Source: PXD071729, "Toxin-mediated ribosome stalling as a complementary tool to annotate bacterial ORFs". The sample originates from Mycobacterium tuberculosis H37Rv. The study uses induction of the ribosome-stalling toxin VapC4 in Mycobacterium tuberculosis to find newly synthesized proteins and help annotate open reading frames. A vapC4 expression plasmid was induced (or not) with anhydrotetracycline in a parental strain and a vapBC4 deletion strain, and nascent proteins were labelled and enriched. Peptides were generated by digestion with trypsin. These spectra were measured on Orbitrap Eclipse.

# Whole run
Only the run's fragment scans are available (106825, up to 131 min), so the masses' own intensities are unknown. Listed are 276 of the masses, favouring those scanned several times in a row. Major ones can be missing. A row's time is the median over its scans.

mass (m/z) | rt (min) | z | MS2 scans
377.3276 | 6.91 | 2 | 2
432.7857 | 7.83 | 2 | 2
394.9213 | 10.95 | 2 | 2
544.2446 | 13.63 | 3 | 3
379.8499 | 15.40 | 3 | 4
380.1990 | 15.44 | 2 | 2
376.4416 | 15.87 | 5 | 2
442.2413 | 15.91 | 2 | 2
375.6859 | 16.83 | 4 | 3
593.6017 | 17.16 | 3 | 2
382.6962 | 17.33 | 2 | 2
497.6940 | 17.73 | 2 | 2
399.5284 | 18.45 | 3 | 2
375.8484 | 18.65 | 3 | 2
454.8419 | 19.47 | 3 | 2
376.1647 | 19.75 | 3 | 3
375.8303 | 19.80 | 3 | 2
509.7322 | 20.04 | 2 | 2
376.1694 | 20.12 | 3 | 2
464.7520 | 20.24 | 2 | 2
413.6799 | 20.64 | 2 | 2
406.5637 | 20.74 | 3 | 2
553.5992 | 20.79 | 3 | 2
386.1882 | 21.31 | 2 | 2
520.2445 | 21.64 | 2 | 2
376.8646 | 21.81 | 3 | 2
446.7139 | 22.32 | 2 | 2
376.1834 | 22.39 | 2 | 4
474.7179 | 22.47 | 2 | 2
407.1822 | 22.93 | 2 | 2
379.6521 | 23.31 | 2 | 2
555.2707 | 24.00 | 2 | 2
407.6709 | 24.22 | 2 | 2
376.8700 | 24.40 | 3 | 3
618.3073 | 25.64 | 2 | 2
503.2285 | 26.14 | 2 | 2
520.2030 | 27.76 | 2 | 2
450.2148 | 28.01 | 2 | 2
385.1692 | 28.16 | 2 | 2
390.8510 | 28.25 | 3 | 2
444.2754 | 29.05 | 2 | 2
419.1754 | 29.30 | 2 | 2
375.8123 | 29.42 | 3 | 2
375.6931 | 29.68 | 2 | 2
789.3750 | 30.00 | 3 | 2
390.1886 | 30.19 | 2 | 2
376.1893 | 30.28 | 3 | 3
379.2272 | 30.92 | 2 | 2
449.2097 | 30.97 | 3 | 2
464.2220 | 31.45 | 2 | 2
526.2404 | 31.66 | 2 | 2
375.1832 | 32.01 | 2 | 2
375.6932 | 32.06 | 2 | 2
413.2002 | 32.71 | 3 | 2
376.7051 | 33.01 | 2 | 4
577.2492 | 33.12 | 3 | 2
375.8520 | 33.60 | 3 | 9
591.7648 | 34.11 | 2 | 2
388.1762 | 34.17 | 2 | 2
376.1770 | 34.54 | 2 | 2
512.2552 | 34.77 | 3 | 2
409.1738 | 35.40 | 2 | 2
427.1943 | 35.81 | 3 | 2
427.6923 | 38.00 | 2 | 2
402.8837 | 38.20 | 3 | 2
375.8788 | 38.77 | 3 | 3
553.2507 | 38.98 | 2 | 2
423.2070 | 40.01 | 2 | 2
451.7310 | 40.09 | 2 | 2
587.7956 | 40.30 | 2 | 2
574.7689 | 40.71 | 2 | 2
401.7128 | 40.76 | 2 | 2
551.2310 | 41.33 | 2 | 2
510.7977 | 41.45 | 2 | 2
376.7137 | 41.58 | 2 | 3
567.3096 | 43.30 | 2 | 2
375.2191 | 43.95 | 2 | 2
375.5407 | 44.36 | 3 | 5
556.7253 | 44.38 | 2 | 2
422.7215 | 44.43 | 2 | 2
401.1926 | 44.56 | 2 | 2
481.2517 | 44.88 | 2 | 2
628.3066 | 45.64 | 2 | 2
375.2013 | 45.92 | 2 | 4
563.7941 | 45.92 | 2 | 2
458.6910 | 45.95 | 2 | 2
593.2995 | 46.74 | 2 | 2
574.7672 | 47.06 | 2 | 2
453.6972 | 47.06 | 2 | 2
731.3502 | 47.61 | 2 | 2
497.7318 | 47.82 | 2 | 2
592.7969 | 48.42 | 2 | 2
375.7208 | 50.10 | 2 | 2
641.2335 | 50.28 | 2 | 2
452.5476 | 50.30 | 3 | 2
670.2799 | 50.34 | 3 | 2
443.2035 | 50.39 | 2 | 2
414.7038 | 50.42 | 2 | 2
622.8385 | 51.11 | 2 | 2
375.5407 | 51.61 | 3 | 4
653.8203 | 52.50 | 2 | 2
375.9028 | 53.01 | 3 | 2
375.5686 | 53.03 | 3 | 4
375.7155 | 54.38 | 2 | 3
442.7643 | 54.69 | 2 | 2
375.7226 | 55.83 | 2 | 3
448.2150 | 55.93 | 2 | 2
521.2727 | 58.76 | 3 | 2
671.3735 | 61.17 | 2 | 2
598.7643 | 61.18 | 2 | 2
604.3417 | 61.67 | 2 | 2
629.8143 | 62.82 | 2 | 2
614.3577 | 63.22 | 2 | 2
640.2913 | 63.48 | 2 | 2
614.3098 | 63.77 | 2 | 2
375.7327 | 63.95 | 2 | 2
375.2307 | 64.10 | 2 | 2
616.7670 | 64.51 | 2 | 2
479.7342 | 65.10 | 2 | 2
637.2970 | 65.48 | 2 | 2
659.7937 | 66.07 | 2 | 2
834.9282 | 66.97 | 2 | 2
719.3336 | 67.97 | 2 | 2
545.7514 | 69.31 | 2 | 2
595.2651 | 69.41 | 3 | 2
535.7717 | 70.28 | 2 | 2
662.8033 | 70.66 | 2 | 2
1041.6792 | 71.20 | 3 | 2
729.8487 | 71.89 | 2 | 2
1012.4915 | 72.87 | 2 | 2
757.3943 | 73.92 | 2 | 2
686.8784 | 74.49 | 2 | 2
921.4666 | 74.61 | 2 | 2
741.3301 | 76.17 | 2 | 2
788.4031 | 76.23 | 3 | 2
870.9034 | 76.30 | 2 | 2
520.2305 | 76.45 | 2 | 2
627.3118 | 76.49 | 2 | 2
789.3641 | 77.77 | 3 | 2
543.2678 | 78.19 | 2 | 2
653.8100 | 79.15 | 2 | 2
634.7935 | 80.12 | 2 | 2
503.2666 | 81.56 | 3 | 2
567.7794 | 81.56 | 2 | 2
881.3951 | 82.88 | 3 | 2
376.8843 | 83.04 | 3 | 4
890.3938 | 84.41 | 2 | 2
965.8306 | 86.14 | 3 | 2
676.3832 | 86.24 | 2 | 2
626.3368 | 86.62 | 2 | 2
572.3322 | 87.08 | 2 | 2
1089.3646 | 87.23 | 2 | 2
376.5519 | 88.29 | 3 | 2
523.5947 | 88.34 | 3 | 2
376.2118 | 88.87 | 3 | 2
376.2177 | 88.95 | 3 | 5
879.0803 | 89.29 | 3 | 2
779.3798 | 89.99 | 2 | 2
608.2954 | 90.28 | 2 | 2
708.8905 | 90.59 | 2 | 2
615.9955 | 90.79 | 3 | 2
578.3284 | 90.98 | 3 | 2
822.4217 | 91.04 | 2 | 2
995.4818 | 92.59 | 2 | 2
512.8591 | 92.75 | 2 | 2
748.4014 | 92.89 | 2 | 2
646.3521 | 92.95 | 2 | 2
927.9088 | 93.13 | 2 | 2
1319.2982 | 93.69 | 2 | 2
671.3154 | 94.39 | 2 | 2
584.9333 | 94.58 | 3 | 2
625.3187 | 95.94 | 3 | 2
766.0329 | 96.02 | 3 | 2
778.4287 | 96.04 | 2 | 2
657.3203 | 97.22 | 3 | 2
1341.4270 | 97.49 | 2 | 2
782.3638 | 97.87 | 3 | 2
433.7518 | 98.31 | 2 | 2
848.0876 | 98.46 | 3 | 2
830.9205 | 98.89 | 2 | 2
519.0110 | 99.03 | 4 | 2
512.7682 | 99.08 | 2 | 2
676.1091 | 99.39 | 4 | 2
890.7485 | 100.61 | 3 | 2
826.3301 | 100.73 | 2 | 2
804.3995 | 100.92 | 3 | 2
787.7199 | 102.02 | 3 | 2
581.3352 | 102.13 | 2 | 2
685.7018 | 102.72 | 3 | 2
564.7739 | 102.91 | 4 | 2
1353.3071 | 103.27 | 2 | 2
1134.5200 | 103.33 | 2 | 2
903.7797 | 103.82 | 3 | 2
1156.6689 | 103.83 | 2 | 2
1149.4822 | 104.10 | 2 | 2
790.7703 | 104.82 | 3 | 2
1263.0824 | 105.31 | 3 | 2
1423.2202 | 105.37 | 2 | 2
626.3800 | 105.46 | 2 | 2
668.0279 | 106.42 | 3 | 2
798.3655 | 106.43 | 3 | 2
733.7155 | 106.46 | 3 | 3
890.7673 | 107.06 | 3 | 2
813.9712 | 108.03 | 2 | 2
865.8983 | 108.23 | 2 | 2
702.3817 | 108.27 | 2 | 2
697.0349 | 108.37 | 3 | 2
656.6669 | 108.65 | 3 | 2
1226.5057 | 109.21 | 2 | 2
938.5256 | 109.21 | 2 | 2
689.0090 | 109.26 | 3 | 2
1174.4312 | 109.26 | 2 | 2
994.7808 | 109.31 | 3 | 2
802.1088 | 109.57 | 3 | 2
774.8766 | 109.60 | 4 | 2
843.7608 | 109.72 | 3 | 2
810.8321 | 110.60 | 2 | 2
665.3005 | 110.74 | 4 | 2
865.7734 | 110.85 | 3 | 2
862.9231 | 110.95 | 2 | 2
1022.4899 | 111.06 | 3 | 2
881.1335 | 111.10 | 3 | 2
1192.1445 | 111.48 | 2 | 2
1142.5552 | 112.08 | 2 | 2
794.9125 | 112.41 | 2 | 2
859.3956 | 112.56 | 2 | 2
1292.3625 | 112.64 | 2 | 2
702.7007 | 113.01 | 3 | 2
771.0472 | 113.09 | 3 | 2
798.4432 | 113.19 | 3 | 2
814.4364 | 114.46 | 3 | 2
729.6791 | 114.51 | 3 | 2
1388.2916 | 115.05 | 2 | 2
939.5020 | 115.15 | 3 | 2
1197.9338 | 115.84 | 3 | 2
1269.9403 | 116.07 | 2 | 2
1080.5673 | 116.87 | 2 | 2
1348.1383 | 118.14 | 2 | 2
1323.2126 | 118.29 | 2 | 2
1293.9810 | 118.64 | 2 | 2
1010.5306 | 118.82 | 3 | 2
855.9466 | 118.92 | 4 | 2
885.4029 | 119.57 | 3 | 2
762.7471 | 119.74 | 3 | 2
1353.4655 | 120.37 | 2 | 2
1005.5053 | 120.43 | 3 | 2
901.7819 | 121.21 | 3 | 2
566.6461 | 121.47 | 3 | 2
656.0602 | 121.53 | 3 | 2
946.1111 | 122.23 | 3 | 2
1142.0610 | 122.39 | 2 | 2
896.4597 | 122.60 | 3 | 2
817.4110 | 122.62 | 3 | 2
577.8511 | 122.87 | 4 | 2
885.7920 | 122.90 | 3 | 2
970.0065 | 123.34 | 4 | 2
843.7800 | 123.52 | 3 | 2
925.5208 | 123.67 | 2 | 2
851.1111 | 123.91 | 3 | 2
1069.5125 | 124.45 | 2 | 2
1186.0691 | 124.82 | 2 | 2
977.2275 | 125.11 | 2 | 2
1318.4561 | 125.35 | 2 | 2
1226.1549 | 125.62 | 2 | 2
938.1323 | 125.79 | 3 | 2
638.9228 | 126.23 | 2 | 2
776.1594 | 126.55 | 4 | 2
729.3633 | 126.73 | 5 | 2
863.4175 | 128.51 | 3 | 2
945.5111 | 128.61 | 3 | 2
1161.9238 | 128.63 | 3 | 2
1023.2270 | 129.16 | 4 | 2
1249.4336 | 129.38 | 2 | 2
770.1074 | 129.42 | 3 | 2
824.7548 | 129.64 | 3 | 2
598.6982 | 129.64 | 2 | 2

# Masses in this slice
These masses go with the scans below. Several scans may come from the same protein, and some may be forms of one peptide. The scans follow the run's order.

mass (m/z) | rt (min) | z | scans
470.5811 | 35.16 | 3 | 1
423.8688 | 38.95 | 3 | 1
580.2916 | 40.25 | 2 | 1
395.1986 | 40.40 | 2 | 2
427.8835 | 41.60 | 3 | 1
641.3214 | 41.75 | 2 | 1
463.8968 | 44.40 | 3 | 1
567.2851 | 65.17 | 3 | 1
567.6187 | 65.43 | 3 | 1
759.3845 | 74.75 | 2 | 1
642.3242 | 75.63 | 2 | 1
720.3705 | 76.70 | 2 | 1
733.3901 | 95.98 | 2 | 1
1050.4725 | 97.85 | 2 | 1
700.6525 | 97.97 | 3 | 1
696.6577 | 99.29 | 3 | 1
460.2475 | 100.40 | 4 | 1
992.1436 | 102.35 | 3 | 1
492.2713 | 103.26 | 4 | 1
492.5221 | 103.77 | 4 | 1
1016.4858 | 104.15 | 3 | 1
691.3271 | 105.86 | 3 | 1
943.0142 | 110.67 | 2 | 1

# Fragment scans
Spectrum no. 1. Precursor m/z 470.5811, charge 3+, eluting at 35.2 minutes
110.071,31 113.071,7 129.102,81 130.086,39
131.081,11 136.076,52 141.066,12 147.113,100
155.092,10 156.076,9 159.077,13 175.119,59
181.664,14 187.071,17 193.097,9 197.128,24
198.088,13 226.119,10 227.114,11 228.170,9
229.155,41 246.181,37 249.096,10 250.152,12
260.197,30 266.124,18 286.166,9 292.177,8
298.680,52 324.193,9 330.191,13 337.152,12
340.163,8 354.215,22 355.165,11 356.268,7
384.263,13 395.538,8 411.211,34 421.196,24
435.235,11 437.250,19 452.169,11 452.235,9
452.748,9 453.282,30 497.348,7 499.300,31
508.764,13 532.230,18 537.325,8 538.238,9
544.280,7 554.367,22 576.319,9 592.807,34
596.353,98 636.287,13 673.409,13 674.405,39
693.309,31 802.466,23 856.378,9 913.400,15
Proposed peptide: KVGVIGYGSQGHAH [high, 99%]
Fragment assignments: 136.076: imm(Y); 110.071: imm(H); 693.309: y7; 421.196: y4; 554.367: b6; 532.230: y5-NH3; 913.400: y9; 384.263: b4; 636.287: y6; 227.114: y2; 228.170: b2; 156.076: y1; 856.378: y8; 497.348: b5; 356.268: a4

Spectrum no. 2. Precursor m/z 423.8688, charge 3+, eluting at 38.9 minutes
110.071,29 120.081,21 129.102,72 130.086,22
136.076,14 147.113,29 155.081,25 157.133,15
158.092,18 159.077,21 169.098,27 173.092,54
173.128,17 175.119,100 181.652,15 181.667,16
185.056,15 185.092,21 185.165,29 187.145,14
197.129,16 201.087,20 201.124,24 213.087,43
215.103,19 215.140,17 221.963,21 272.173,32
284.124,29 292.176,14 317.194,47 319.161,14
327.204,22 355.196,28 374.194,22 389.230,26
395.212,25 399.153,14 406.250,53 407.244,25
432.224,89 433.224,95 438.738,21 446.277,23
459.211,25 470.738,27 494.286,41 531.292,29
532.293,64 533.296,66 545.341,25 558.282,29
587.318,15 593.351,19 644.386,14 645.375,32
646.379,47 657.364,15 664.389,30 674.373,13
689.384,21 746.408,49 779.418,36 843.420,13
Proposed peptide: VDDPDAVVHM(+15.99)R [fairly high, 90%]
Fragment assignments: 175.119: y1; 494.286: y4-CH4SO; 779.418: y7-CH4SO; 664.389: y6-CH4SO; 558.282: y4; 110.071: imm(H); 470.738: y8++; 459.211: y3; 438.738: y8-CH4SO++; 215.103: b2; 593.351: y5-CH4SO; 158.092: y1-NH3; 843.420: y7

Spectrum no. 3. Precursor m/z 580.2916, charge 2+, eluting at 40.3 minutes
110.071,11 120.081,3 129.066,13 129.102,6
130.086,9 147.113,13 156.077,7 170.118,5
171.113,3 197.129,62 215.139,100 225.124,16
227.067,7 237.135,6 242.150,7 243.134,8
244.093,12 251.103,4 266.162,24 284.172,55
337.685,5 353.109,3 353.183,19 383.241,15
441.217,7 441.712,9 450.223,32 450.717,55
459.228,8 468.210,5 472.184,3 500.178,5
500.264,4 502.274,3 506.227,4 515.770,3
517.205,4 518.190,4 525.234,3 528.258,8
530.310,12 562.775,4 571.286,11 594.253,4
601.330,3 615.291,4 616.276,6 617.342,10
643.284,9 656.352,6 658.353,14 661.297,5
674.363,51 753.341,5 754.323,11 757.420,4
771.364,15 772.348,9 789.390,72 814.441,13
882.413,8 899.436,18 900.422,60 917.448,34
Proposed peptide: EIQDGSFVHK [high, 99%]
Fragment assignments: 215.139: a2; 789.390: y7; 900.422: y8-NH3; 284.172: y2; 450.717: y8-NH3++; 674.363: y6; 917.448: y8; 450.223: y8-H2O++; 266.162: y2-H2O; 353.183: b3-H2O; 899.436: y8-H2O; 225.124: b2-H2O; 383.241: y3; 147.113: y1; 530.310: y4; 244.093: int. QD; 110.071: imm(H); 571.286: p-H2O++; 617.342: y5; 130.086: y1-NH3; 243.134: b2; 459.228: y8++; 242.150: int. IQ; 237.135: int. VH; 656.352: y6-H2O; 129.102: y1-H2O; 337.685: y6++; 468.210: b4-H2O; 515.770: y9++; 525.234: b5-H2O; 120.081: imm(F)

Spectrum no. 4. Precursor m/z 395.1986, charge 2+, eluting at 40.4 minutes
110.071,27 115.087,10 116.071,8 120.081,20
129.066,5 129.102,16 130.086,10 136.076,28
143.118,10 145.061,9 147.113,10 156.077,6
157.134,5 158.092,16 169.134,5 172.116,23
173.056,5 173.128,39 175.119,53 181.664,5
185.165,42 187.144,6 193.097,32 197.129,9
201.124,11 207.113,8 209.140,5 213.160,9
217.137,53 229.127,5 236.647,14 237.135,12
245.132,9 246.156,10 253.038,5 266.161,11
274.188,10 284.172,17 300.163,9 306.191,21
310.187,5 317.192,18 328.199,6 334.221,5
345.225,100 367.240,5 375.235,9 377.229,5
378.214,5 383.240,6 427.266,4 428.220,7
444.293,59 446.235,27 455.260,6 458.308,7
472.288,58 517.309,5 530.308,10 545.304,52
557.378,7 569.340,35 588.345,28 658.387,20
Relative to scan 3, this peptide measures about 370.19 Da lighter. Recurring here: that scan's y1, y2, y3 and y4.
Proposed peptide: DGSFVHK [medium, 70%]
Fragment assignments: 110.071: imm(H); 120.081: imm(F); 284.172: y2; 129.102: y1-H2O; 266.161: y2-H2O; 130.086: y1-NH3; 147.113: y1; 530.308: y4; 145.061: a2; 383.240: y3; 173.056: b2

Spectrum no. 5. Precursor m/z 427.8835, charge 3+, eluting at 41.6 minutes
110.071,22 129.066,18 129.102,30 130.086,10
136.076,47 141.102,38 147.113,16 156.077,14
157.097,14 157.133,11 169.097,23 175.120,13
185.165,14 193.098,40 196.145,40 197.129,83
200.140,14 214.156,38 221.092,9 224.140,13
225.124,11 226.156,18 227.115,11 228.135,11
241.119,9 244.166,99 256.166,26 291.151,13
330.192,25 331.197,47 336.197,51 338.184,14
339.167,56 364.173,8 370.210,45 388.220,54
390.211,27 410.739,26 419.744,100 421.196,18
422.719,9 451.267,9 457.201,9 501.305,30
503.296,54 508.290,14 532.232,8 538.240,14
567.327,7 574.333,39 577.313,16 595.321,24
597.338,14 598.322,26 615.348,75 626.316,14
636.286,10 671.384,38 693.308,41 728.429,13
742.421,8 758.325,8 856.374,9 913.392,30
Compared with scan 1, the neutral mass is about 128.09 Da lighter. Shared peaks include that scan's y1, y2, y4, y6, y7, y8 and y9. Moved by the same mass: scan 1's b4 to 256.166 (b3 here).
Proposed peptide: VGVIGYGSQGHAH [high, 99%]
Fragment assignments: 136.076: imm(Y); 693.308: y7; 913.392: y9; 129.102: a2; 256.166: b3; 110.071: imm(H); 421.196: y4; 157.097: b2; 156.077: y1; 227.115: y2; 636.286: y6; 856.374: y8; 457.201: y9++; 364.173: y3; 532.232: y5-NH3

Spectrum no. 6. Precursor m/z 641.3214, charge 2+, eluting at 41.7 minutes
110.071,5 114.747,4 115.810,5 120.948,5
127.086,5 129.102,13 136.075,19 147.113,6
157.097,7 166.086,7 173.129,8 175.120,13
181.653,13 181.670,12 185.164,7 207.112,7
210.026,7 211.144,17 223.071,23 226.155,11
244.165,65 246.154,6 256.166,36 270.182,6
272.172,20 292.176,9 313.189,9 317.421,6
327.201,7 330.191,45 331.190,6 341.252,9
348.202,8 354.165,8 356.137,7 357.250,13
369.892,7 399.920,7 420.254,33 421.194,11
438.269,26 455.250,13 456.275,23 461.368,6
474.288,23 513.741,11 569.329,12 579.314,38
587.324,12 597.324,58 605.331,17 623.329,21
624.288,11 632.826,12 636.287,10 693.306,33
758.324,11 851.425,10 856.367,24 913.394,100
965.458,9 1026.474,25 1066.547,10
The same neutral mass as scan 5, in a different charge state and at about the same time. The peaks in common include scan 5's b2, b3, y4, y6, y7, y8 and y9.
Proposed peptide: VGVIGYGSQGHAH [high, 99%]
Fragment assignments: 913.394: y9; 256.166: b3; 693.306: y7; 1026.474: y10; 856.367: y8; 136.075: imm(Y); 129.102: a2; 513.741: y10++; 421.194: y4; 636.287: y6; 157.097: b2; 327.201: int. GVIG; 270.182: int. GVI; 110.071: imm(H)

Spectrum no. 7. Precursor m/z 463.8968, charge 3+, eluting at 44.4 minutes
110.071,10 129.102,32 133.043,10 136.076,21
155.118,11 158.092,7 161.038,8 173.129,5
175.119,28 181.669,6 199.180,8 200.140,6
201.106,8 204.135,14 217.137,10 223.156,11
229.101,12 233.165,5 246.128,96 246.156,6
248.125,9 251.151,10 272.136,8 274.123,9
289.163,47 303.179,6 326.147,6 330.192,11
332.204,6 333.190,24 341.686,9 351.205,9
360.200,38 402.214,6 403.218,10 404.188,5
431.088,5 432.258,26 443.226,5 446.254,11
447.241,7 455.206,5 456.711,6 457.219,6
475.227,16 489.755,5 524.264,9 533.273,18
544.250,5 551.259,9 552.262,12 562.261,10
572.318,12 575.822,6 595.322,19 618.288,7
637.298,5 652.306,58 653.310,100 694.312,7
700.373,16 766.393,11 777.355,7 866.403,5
Proposed peptide: HLVGDDGTYVSAR [high, 99%]
Fragment assignments: 289.163: y5-H2O++; 175.119: y1; 432.258: y4; 333.190: y3; 136.076: imm(Y); 595.322: y5; 223.156: a2; 110.071: imm(H); 251.151: b2; 158.092: y1-NH3; 694.312: b7; 777.355: b8-H2O; 246.156: y2; 332.204: b3-H2O; 637.298: b6
Probable co-eluting peptide: AKQDLLDHGSIDSDGQR (4+), giving 200.140: b2; 303.179: y2; 360.200: y3; 443.226: b4; 475.227: y4; 562.261: y5

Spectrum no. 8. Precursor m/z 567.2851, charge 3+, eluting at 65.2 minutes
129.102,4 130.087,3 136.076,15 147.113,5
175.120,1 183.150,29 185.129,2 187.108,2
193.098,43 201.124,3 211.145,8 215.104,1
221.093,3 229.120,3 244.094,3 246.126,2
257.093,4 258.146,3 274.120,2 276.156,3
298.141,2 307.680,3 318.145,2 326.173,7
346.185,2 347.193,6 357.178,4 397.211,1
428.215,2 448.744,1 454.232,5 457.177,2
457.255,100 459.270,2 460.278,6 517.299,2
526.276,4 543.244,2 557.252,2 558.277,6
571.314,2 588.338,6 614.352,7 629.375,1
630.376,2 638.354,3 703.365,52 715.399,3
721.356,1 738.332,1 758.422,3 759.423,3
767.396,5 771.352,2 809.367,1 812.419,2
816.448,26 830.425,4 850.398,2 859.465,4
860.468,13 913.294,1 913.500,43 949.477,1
Proposed peptide: VEEQGLDVDTPAEVAK [fairly high, 90%]
Fragment assignments: 614.352: y6; 147.113: y1; 129.102: y1-H2O; 830.425: y8; 229.120: b2; 201.124: a2; 715.399: y7; 130.087: y1-NH3; 307.680: y6++; 543.244: b5; 771.352: b7; 812.419: y8-H2O; 517.299: y5
Probable co-eluting peptide: GYPIDQLAEK (2+), giving 221.093: b2; 276.156: y2; 318.145: b3; 347.193: y3; 460.278: y4; 588.338: y5; 703.365: y6; 816.448: y7; 913.500: y8

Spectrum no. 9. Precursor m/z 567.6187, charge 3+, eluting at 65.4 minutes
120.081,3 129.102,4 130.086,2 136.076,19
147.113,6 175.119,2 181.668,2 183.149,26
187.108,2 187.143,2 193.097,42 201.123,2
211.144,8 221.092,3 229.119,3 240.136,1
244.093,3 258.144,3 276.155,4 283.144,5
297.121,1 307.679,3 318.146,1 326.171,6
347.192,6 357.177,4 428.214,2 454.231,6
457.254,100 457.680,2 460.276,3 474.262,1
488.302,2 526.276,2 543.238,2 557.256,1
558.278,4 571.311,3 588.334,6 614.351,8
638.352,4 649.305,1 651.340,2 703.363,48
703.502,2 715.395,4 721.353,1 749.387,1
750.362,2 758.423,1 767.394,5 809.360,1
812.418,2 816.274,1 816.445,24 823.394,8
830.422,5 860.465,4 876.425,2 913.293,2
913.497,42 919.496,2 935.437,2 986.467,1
Proposed peptide: VEEQGLDVDTPAEVAK selected as M+1 [fairly high, 90%]
Fragment assignments: 614.351: y6; 147.113: y1; 830.422: y8; 129.102: y1-H2O; 715.395: y7; 307.679: y6++; 229.119: b2; 201.123: a2; 812.418: y8-H2O; 130.086: y1-NH3; 543.238: b5

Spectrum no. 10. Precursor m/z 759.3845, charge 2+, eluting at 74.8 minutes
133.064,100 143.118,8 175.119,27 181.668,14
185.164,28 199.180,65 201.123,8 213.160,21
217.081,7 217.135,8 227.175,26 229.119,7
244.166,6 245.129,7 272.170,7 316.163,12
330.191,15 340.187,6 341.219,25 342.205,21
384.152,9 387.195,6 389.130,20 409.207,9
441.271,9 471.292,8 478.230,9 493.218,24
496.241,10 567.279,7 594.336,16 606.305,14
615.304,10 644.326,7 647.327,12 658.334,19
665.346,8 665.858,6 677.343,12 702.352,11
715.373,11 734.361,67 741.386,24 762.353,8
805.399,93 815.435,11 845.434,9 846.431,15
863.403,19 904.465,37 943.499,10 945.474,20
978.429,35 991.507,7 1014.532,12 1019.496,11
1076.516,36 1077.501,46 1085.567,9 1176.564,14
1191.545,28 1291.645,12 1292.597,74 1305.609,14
Proposed peptide: LVEVVDTDNNFPR [high, 99%]
Fragment assignments: 1077.501: y9; 978.429: y8; 185.164: a2; 175.119: y1; 213.160: b2; 342.205: b3; 863.403: y7; 1305.609: y11; 1176.564: y10; 647.327: y5; 441.271: b4; 762.353: y6; 272.170: y2

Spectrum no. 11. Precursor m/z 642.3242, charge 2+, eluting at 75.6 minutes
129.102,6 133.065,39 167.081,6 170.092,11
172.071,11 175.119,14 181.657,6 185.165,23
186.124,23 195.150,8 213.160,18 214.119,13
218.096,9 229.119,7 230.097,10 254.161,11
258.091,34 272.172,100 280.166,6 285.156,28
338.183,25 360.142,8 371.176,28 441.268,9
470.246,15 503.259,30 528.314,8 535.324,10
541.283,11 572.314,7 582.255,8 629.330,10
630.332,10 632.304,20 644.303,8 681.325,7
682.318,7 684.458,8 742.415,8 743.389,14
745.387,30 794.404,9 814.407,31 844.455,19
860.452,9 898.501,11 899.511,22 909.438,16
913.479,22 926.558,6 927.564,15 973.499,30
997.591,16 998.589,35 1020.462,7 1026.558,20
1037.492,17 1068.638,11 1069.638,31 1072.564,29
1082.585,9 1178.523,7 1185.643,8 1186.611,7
Proposed peptide: PC(+57.02)LVAVEQDPR [high, 99%]
Fragment assignments: 272.172: y2; 258.091: b2; 814.407: y7; 371.176: b3; 913.479: y8; 1026.558: y9; 470.246: b4; 175.119: y1; 541.283: b5; 254.161: y2-H2O; 230.097: a2; 644.303: y5

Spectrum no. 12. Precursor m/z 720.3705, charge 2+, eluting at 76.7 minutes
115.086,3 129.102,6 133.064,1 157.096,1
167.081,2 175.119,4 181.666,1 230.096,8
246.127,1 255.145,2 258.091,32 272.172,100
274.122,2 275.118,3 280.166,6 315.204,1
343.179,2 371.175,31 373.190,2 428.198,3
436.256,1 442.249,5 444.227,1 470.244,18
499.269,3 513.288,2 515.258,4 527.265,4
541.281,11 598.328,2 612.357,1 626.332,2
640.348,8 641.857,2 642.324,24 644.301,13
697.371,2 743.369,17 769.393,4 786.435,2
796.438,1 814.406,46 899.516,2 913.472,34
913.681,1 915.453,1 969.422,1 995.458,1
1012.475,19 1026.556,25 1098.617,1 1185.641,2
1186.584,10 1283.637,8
Against scan 11, this peptide measures about 156.09 Da heavier. Recurring here: scan 11's y1, y2, y5, y7, y8 and y9. Moved by the same mass: that scan's b3 to 527.265 (b5 here), b4 to 626.332 (b6 here), b5 to 697.371 (b7 here).
Proposed peptide: GVPC(+57.02)LVAVEQDPR [high, 99%]
Fragment assignments: 272.172: y2; 814.406: y7; 913.472: y8; 258.091: int. PC(+57.02); 371.175: int. PC(+57.02)L; 1026.556: y9; 642.324: y11++; 470.244: int. VPC(+57.02)L; 743.369: y6; 644.301: y5; 541.281: int. PC(+57.02)LVA; 1186.584: y10; 640.348: int. PC(+57.02)LVAV; 1283.637: y11; 230.096: int. PC(+57.02)-CO; 129.102: a2; 527.265: b5; 175.119: y1; 515.258: y4; 499.269: a5; 373.190: int. C(+57.02)LV; 697.371: b7; 274.122: int. C(+57.02)L; 626.332: b6; 255.145: y2-NH3; 246.127: int. C(+57.02)L-CO; 444.227: int. C(+57.02)LVA; 157.096: b2; 796.438: b8
Probable co-eluting peptide: ASPSAGALATIADPAK (2+), giving 315.204: y3; 786.435: y8; 899.516: y9; 1098.617: y12; 1185.641: y13

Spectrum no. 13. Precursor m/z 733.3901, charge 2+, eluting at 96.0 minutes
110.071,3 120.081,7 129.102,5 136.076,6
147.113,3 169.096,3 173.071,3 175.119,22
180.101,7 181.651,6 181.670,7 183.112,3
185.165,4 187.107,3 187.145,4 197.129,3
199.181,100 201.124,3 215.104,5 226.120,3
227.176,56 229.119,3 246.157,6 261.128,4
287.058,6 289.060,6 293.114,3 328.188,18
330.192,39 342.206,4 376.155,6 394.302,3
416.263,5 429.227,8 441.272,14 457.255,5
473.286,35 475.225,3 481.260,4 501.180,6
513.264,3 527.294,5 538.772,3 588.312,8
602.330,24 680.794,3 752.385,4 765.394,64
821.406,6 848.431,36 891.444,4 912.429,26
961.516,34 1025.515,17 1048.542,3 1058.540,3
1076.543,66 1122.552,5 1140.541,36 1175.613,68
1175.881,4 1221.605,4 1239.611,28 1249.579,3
Proposed peptide: LIVDLM(+15.99)YEGGLAR [high, 99%]
Fragment assignments: 199.181: a2; 1175.613: y11-CH4SO; 1076.543: y10-CH4SO; 765.394: y7; 227.176: b2; 848.431: y8-CH4SO; 1140.541: y10; 473.286: y5; 961.516: y9-CH4SO; 1239.611: y11; 912.429: y8; 602.330: y6; 175.119: y1; 328.188: int. IVD; 1025.515: y9; 441.272: b4; 376.155: int. DLM(+15.99); 136.076: imm(Y); 246.157: y2; 215.104: int. VD; 416.263: y4; 1221.605: y11-H2O; 481.260: y9-CH4SO++; 261.128: int. LM(+15.99); 201.124: int. DL-CO; 293.114: int. YE; 475.225: int. VDLM(+15.99); 513.264: y9++; 187.107: int. VD-CO; 229.119: int. DL

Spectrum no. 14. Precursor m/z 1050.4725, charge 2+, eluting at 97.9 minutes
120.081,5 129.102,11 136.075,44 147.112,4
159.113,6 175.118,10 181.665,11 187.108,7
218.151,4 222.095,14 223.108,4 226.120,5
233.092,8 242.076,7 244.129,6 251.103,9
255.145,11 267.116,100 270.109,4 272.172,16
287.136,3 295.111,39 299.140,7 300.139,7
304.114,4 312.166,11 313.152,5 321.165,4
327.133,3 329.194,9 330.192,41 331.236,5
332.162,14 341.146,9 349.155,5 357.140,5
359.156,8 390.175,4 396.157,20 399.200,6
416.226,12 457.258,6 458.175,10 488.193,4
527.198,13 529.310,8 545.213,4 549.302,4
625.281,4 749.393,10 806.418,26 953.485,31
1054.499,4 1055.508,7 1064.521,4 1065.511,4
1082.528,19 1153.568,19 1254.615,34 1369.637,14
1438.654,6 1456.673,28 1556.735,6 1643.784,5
Proposed peptide: MYYSVSDTAEFGGYLSGPR [high, 99%]
Fragment assignments: 267.116: a2; 136.075: imm(Y); 295.111: b2; 1254.615: y12; 953.485: y9; 1456.673: y14; 806.418: y8; 1082.528: y10; 1153.568: y11; 272.172: y2; 1369.637: y13; 527.198: b4-H2O; 416.226: y4; 312.166: y3-NH3; 255.145: y2-NH3; 175.118: y1; 749.393: y7; 458.175: b3; 329.194: y3; 251.103: int. YS; 529.310: y5; 233.092: int. YS-H2O; 299.140: int. YY-CO; 187.108: int. SV; 1438.654: y14-H2O; 159.113: int. SV-CO; 399.200: y4-NH3; 120.081: imm(F); 1065.511: y10-NH3; 223.108: int. YS-CO; 1064.521: y10-H2O; 304.114: int. SDT; 545.213: b4; 327.133: int. YY

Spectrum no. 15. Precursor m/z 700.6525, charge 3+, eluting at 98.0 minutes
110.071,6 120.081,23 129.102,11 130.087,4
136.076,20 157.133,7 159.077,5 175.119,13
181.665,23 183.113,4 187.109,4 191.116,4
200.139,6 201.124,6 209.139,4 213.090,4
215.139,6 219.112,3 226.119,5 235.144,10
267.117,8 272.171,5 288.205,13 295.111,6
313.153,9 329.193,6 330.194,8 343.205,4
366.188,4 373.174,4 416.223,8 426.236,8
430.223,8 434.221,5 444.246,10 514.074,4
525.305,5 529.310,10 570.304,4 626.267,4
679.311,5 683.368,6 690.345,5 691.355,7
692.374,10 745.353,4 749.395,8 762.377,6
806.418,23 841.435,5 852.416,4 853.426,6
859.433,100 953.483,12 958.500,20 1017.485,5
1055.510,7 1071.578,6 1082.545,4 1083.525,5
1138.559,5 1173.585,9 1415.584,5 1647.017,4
The same neutral mass as scan 14, in a different charge state and at about the same time. Shared peaks include that scan's y1, y2, y3, y4, y5, y7, y8 and y9.
Proposed peptide: MYYSVSDTAEFGGYLSGPR [high, 99%]
Fragment assignments: 120.081: imm(F); 806.418: y8; 136.076: imm(Y); 175.119: y1; 953.483: y9; 692.374: y6; 529.310: y5; 749.395: y7; 267.117: a2; 416.223: y4; 329.193: y3; 295.111: b2; 272.171: y2; 626.267: b5-H2O
Probable co-eluting peptide: TGATLVPPFDDLR (2+), giving 159.077: b2; 288.205: y2; 444.246: b5; 762.377: y6; 859.433: y7; 958.500: y8; 1071.578: y9

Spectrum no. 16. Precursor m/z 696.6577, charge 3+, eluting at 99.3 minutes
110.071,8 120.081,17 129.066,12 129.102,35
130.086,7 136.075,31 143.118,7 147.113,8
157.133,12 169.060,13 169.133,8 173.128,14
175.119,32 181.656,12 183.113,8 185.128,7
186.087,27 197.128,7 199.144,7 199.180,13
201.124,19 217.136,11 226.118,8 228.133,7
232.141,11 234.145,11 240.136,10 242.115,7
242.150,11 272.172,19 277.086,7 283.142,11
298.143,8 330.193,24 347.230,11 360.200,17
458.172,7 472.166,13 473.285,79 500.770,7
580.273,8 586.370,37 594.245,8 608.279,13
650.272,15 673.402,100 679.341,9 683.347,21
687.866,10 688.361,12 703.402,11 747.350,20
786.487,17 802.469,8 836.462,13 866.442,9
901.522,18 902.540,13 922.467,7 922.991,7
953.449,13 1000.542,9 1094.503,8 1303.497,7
Proposed peptide: ALEM(+15.99)FYDDDADLSIIQGR [high, 99%]
Fragment assignments: 673.402: y6; 473.285: y4; 586.370: y5; 175.119: y1; 136.075: imm(Y); 186.087: int. QG; 201.124: int. LS; 901.522: y8; 360.200: y3; 120.081: imm(F); 786.487: y7; 173.128: int. LS-CO; 608.279: b5; 157.133: a2; 232.141: y2; 242.150: int. IQ; 183.113: int. LS-H2O; 277.086: int. EM(+15.99); 185.128: b2

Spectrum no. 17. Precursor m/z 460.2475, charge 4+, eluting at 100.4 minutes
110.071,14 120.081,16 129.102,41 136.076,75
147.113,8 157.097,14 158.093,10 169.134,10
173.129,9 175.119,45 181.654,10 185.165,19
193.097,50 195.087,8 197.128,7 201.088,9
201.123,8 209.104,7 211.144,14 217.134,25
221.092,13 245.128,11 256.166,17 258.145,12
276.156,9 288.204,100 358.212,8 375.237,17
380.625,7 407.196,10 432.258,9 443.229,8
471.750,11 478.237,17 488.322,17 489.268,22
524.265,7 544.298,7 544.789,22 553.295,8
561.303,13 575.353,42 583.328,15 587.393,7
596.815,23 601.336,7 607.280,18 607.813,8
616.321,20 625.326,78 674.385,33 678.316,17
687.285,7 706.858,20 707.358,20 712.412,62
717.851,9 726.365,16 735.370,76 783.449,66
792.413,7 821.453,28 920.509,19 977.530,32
Compared with scan 5, the neutral mass is about 556.33 Da heavier. Recurring here: scan 5's b2 and b3. Shifted by that mass, divided by the ion's charge: scan 5's y1 to 712.412 (y6 here), y2 to 783.449 (y7 here), y3 to 920.509 (y8 here), y4 to 977.530 (y9 here), y9++ to 735.370 (y14++ here).
Proposed peptide: VGVIGYGSQGHAHSLSLR [high, 99%]
Fragment assignments: 288.204: y2; 625.326: y12++; 735.370: y14++; 136.076: imm(Y); 783.449: y7; 712.412: y6; 193.097: int. GY-CO; 175.119: y1; 575.353: y5; 129.102: a2; 977.530: y9; 596.815: y11++; 544.789: y10-NH3++; 489.268: y9++; 707.358: y13++ iso1; 616.321: y12-H2O++; 706.858: y13++; 920.509: y8; 256.166: b3; 375.237: y3; 488.322: y4; 726.365: y14-H2O++; 110.071: imm(H); 157.097: b2; 561.303: y16+++; 221.092: int. GY; 158.093: y1-NH3; 173.129: int. SL-CO; 201.123: int. SL; 358.212: y3-NH3; 195.087: int. GH; 553.295: y10++; 209.104: int. HA; 544.298: y10-H2O++

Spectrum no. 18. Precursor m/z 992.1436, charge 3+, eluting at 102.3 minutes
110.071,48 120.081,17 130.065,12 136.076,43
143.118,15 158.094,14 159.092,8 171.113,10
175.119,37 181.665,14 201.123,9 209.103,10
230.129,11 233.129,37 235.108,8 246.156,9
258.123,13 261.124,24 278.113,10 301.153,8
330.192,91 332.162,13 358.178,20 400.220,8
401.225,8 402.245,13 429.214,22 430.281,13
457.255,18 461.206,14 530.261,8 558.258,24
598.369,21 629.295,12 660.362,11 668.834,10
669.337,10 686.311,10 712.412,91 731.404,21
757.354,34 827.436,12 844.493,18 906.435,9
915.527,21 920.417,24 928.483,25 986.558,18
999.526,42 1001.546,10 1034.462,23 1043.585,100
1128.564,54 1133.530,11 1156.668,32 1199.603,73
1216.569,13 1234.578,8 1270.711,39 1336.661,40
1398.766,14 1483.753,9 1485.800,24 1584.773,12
Proposed peptide: WAPPYAEAGAYNVTFHAEATDNPVGVAR [high, 99%]
Fragment assignments: 712.412: y7; 1199.603: y12; 1128.564: y11; 110.071: imm(H); 136.076: imm(Y); 999.526: y10; 1336.661: y13; 175.119: y1; 233.129: int. PY-CO; 928.483: y9; 558.258: int. PPYAE; 261.124: int. PY; 429.214: int. APPY; 598.369: y6; 358.178: int. PPY; 120.081: imm(F); 158.094: y1-NH3; 461.206: int. PYAE; 402.245: y4; 258.123: b2; 332.162: int. PYA; 827.436: y8; 629.295: int. PPYAEA; 1584.773: y15; 230.129: a2; 278.113: int. YN; 209.103: int. HA; 669.337: y13++ iso1; 668.834: y13++; 906.435: y26+++; 246.156: y2; 201.123: int. VT; 235.108: int. YA; 159.092: imm(W)
Probable co-eluting peptide: AVVTGASQNIGAALATELAAR (2+), giving 171.113: b2; 731.404: y7; 844.493: y8; 915.527: y9; 986.558: y10; 1043.585: y11; 1156.668: y12; 1270.711: y13; 1398.766: y14; 1485.800: y15

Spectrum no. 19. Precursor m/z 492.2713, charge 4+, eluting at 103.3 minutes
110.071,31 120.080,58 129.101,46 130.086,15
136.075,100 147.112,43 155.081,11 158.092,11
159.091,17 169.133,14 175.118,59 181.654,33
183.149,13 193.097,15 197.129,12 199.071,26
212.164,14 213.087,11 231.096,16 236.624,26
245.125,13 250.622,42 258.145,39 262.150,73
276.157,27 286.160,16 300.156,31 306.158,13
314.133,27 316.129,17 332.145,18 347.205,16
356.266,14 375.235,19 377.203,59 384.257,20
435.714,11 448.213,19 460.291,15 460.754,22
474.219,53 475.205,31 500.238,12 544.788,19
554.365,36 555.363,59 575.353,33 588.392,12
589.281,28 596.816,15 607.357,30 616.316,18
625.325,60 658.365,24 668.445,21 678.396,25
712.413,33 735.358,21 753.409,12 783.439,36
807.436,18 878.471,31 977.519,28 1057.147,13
Against scan 17, this peptide measures about 128.10 Da heavier. Recurring here: that scan's y3, y5, y6, y7, y9, y11++, y12++ and y14++. Shifted by that mass: that scan's b3 to 384.257 (b4 here).
Proposed peptide: KVGVIGYGSQGHAHSLSLR [high, 99%]
Fragment assignments: 136.075: imm(Y); 625.325: y12++; 175.118: y1; 554.365: b6; 783.439: y7; 712.413: y6; 575.353: y5; 110.071: imm(H); 977.519: y9; 460.754: y8++; 735.358: y14++; 384.257: b4; 375.235: y3; 544.788: y10-NH3++; 616.316: y12-H2O++; 596.816: y11++; 356.266: a4; 158.092: y1-NH3
Probable co-eluting peptide: HGHPAVAEAFLATR (3+), giving 332.145: b3; 347.205: y3; 500.238: b5; 607.357: y5; 678.396: y6; 807.436: y7; 878.471: y8

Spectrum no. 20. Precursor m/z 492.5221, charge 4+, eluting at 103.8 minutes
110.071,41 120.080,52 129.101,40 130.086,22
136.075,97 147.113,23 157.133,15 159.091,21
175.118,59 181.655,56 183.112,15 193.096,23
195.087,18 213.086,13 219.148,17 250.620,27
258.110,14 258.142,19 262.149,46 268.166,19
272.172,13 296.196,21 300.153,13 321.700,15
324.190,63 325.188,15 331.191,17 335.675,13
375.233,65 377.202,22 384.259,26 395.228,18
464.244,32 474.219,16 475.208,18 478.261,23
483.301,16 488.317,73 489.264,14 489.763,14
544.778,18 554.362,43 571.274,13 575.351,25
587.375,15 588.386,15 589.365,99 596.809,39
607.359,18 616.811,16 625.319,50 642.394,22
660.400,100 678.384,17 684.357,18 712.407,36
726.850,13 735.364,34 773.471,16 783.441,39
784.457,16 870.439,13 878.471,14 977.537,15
Proposed peptide: KVGVIGYGSQGHAHSLSLR selected as M+1 [high, 99%]
Fragment assignments: 136.075: imm(Y); 488.317: y4; 375.233: y3; 175.118: y1; 625.319: y12++; 554.362: b6; 110.071: imm(H); 783.441: y7; 596.809: y11++; 712.407: y6; 735.364: y14++; 384.259: b4; 575.351: y5; 268.166: b3-NH3; 544.778: y10-NH3++; 616.811: y12-NH3++; 489.763: y9++ iso1; 489.264: y9++; 726.850: y14-NH3++

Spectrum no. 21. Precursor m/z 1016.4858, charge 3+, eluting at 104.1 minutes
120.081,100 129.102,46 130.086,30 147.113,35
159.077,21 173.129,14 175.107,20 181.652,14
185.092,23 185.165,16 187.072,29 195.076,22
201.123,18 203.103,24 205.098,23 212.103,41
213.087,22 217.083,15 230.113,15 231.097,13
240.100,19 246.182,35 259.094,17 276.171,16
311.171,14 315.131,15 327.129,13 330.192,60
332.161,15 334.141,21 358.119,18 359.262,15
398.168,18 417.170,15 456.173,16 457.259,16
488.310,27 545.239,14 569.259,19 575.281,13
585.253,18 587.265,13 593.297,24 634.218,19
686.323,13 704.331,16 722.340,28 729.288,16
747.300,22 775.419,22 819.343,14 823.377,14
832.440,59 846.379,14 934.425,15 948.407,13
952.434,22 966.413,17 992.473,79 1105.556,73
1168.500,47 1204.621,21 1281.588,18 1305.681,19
Proposed peptide: TTFKDETETDLFGEQTVLC(+57.02)GGTEELVK [high, 99%]
Fragment assignments: 120.081: imm(F); 992.473: y9; 1105.556: y10; 832.440: y8; 1168.500: b10; 129.102: y1-H2O; 212.103: int. QT-H2O; 147.113: y1; 246.182: y2; 130.086: y1-NH3; 187.072: int. GE; 722.340: b6; 488.310: y4; 593.297: b5; 203.103: b2; 185.092: b2-H2O; 205.098: int. FG; 775.419: y7; 952.434: b8; 213.087: int. ET-H2O; 1204.621: y11; 334.141: int. FGE; 159.077: int. GT; 175.107: a2; 1305.681: y12; 201.123: int. TV; 1281.588: b11; 259.094: int. EE; 276.171: int. FK; 704.331: b6-H2O; 332.161: b3-H2O; 934.425: b8-H2O; 217.083: int. TD; 315.131: int. GEQ; 359.262: y3; 230.113: int. QT; 173.129: int. TV-CO; 823.377: b7; 231.097: int. ET; 575.281: b5-H2O

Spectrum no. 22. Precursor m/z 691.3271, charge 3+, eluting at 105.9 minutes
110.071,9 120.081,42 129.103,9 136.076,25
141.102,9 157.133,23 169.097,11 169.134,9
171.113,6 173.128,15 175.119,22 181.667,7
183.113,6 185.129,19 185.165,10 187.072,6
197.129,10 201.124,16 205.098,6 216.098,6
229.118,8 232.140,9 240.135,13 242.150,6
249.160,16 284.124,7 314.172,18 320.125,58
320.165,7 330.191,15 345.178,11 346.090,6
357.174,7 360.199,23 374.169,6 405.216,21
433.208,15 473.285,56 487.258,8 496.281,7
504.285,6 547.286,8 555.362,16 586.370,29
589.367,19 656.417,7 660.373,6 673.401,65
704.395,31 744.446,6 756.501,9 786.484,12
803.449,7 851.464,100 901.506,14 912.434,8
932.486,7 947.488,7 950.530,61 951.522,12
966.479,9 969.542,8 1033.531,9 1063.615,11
Compared with scan 16, this peptide measures about 15.99 Da lighter. Shared peaks include that scan's y1, y2, y3, y4, y5, y6, y7 and y8.
Proposed peptide: ALEMFYDDDADLSIIQGR [high, 99%]
Fragment assignments: 673.401: y6; 473.285: y4; 120.081: imm(F); 586.370: y5; 136.076: imm(Y); 360.199: y3; 157.133: a2; 175.119: y1; 185.129: b2; 314.172: b3; 901.506: y8; 786.484: y7; 232.140: y2; 346.090: int. DDD
Probable co-eluting peptide: FGDLVFDTVITR (2+), giving 205.098: b2; 320.125: b3; 433.208: b4; 589.367: y5; 704.395: y6; 851.464: y7; 950.530: y8; 1063.615: y9

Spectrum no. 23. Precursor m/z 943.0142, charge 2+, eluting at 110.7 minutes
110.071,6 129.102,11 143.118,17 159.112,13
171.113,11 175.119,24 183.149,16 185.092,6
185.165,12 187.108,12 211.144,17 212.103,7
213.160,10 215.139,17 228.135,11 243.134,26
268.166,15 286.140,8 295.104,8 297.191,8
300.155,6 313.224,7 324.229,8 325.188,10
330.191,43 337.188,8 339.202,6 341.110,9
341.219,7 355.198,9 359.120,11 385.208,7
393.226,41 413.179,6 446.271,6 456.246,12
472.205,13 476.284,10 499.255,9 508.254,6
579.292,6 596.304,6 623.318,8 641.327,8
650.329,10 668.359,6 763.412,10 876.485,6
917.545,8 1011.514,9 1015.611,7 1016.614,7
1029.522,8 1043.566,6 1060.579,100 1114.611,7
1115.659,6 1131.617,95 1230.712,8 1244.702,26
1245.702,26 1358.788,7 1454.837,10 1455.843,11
Proposed peptide: AGSTGGPLIAPSILAADFAR [high, 99%]
Fragment assignments: 1060.579: y10; 1131.617: y11; 393.226: y3; 1245.702: y12 iso1; 1244.702: y12; 175.119: y1; 211.144: int. PL; 183.149: int. PL-CO; 268.166: int. GPL; 1455.843: y14 iso1; 325.188: int. GGPL; 763.412: y7; 1454.837: y14; 650.329: y6; 641.327: b8; 623.318: b8-H2O; 324.229: int. PLI; 212.103: int. GGP; 1043.566: y10-NH3; 185.092: int. PS; 413.179: b6-H2O; 508.254: y4; 876.485: y8; 579.292: y5

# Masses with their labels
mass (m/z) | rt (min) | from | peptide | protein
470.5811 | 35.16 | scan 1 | KVGVIGYGSQGHAH | ilvC
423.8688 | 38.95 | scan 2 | VDDPDAVVHM(+15.99)R | Rv1264
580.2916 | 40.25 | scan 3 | EIQDGSFVHK | ilvC
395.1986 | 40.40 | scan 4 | DGSFVHK (uncertain) | ilvC, if the peptide is right
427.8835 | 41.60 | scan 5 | VGVIGYGSQGHAH | ilvC
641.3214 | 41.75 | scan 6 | VGVIGYGSQGHAH | ilvC
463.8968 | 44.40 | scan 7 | HLVGDDGTYVSAR | Rv1264
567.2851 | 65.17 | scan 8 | VEEQGLDVDTPAEVAK | ilvC
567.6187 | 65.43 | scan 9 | VEEQGLDVDTPAEVAK selected as M+1 | ilvC
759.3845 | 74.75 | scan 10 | LVEVVDTDNNFPR | Rv1264
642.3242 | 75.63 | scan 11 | PC(+57.02)LVAVEQDPR | ilvC
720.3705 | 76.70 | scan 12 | GVPC(+57.02)LVAVEQDPR | ilvC
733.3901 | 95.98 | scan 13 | LIVDLM(+15.99)YEGGLAR | ilvC
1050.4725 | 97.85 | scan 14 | MYYSVSDTAEFGGYLSGPR | ilvC
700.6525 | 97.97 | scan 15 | MYYSVSDTAEFGGYLSGPR | ilvC
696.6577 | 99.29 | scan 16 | ALEM(+15.99)FYDDDADLSIIQGR | ilvC
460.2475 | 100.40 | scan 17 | VGVIGYGSQGHAHSLSLR | ilvC
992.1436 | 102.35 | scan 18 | WAPPYAEAGAYNVTFHAEATDNPVGVAR | rpe
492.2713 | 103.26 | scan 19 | KVGVIGYGSQGHAHSLSLR | ilvC
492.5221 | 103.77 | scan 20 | KVGVIGYGSQGHAHSLSLR selected as M+1 | ilvC
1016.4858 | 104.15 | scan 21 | TTFKDETETDLFGEQTVLC(+57.02)GGTEELVK | ilvC
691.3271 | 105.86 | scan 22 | ALEMFYDDDADLSIIQGR | ilvC
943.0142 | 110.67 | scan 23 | AGSTGGPLIAPSILAADFAR | rpe

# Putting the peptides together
- Scans 1, 3, 5, 6, 8, 9, 11, 12, 13, 14, 15, 16, 17, 19, 20, 21 and 22: 12 peptides of Ketol-acid reductoisomerase (NADP(+)) (ilvC, P9WKJ7). These scans cover residues 2-38, 58-73, 147-159, 183-209, 235-266 and 282-291 of its 337 residues. Scan 4 may belong here too.
- Scans 2, 7 and 10: 3 peptides of pH-sensitive adenylate cyclase Rv1264 (Rv1264, P9WMU9). These scans cover residues 58-70, 95-105 and 284-296 of its 397 residues.
- Scans 18 and 23: 2 peptides of Ribulose-phosphate 3-epimerase (rpe, P9WI51). These scans cover residues 2-21 and 78-105 of its 229 residues.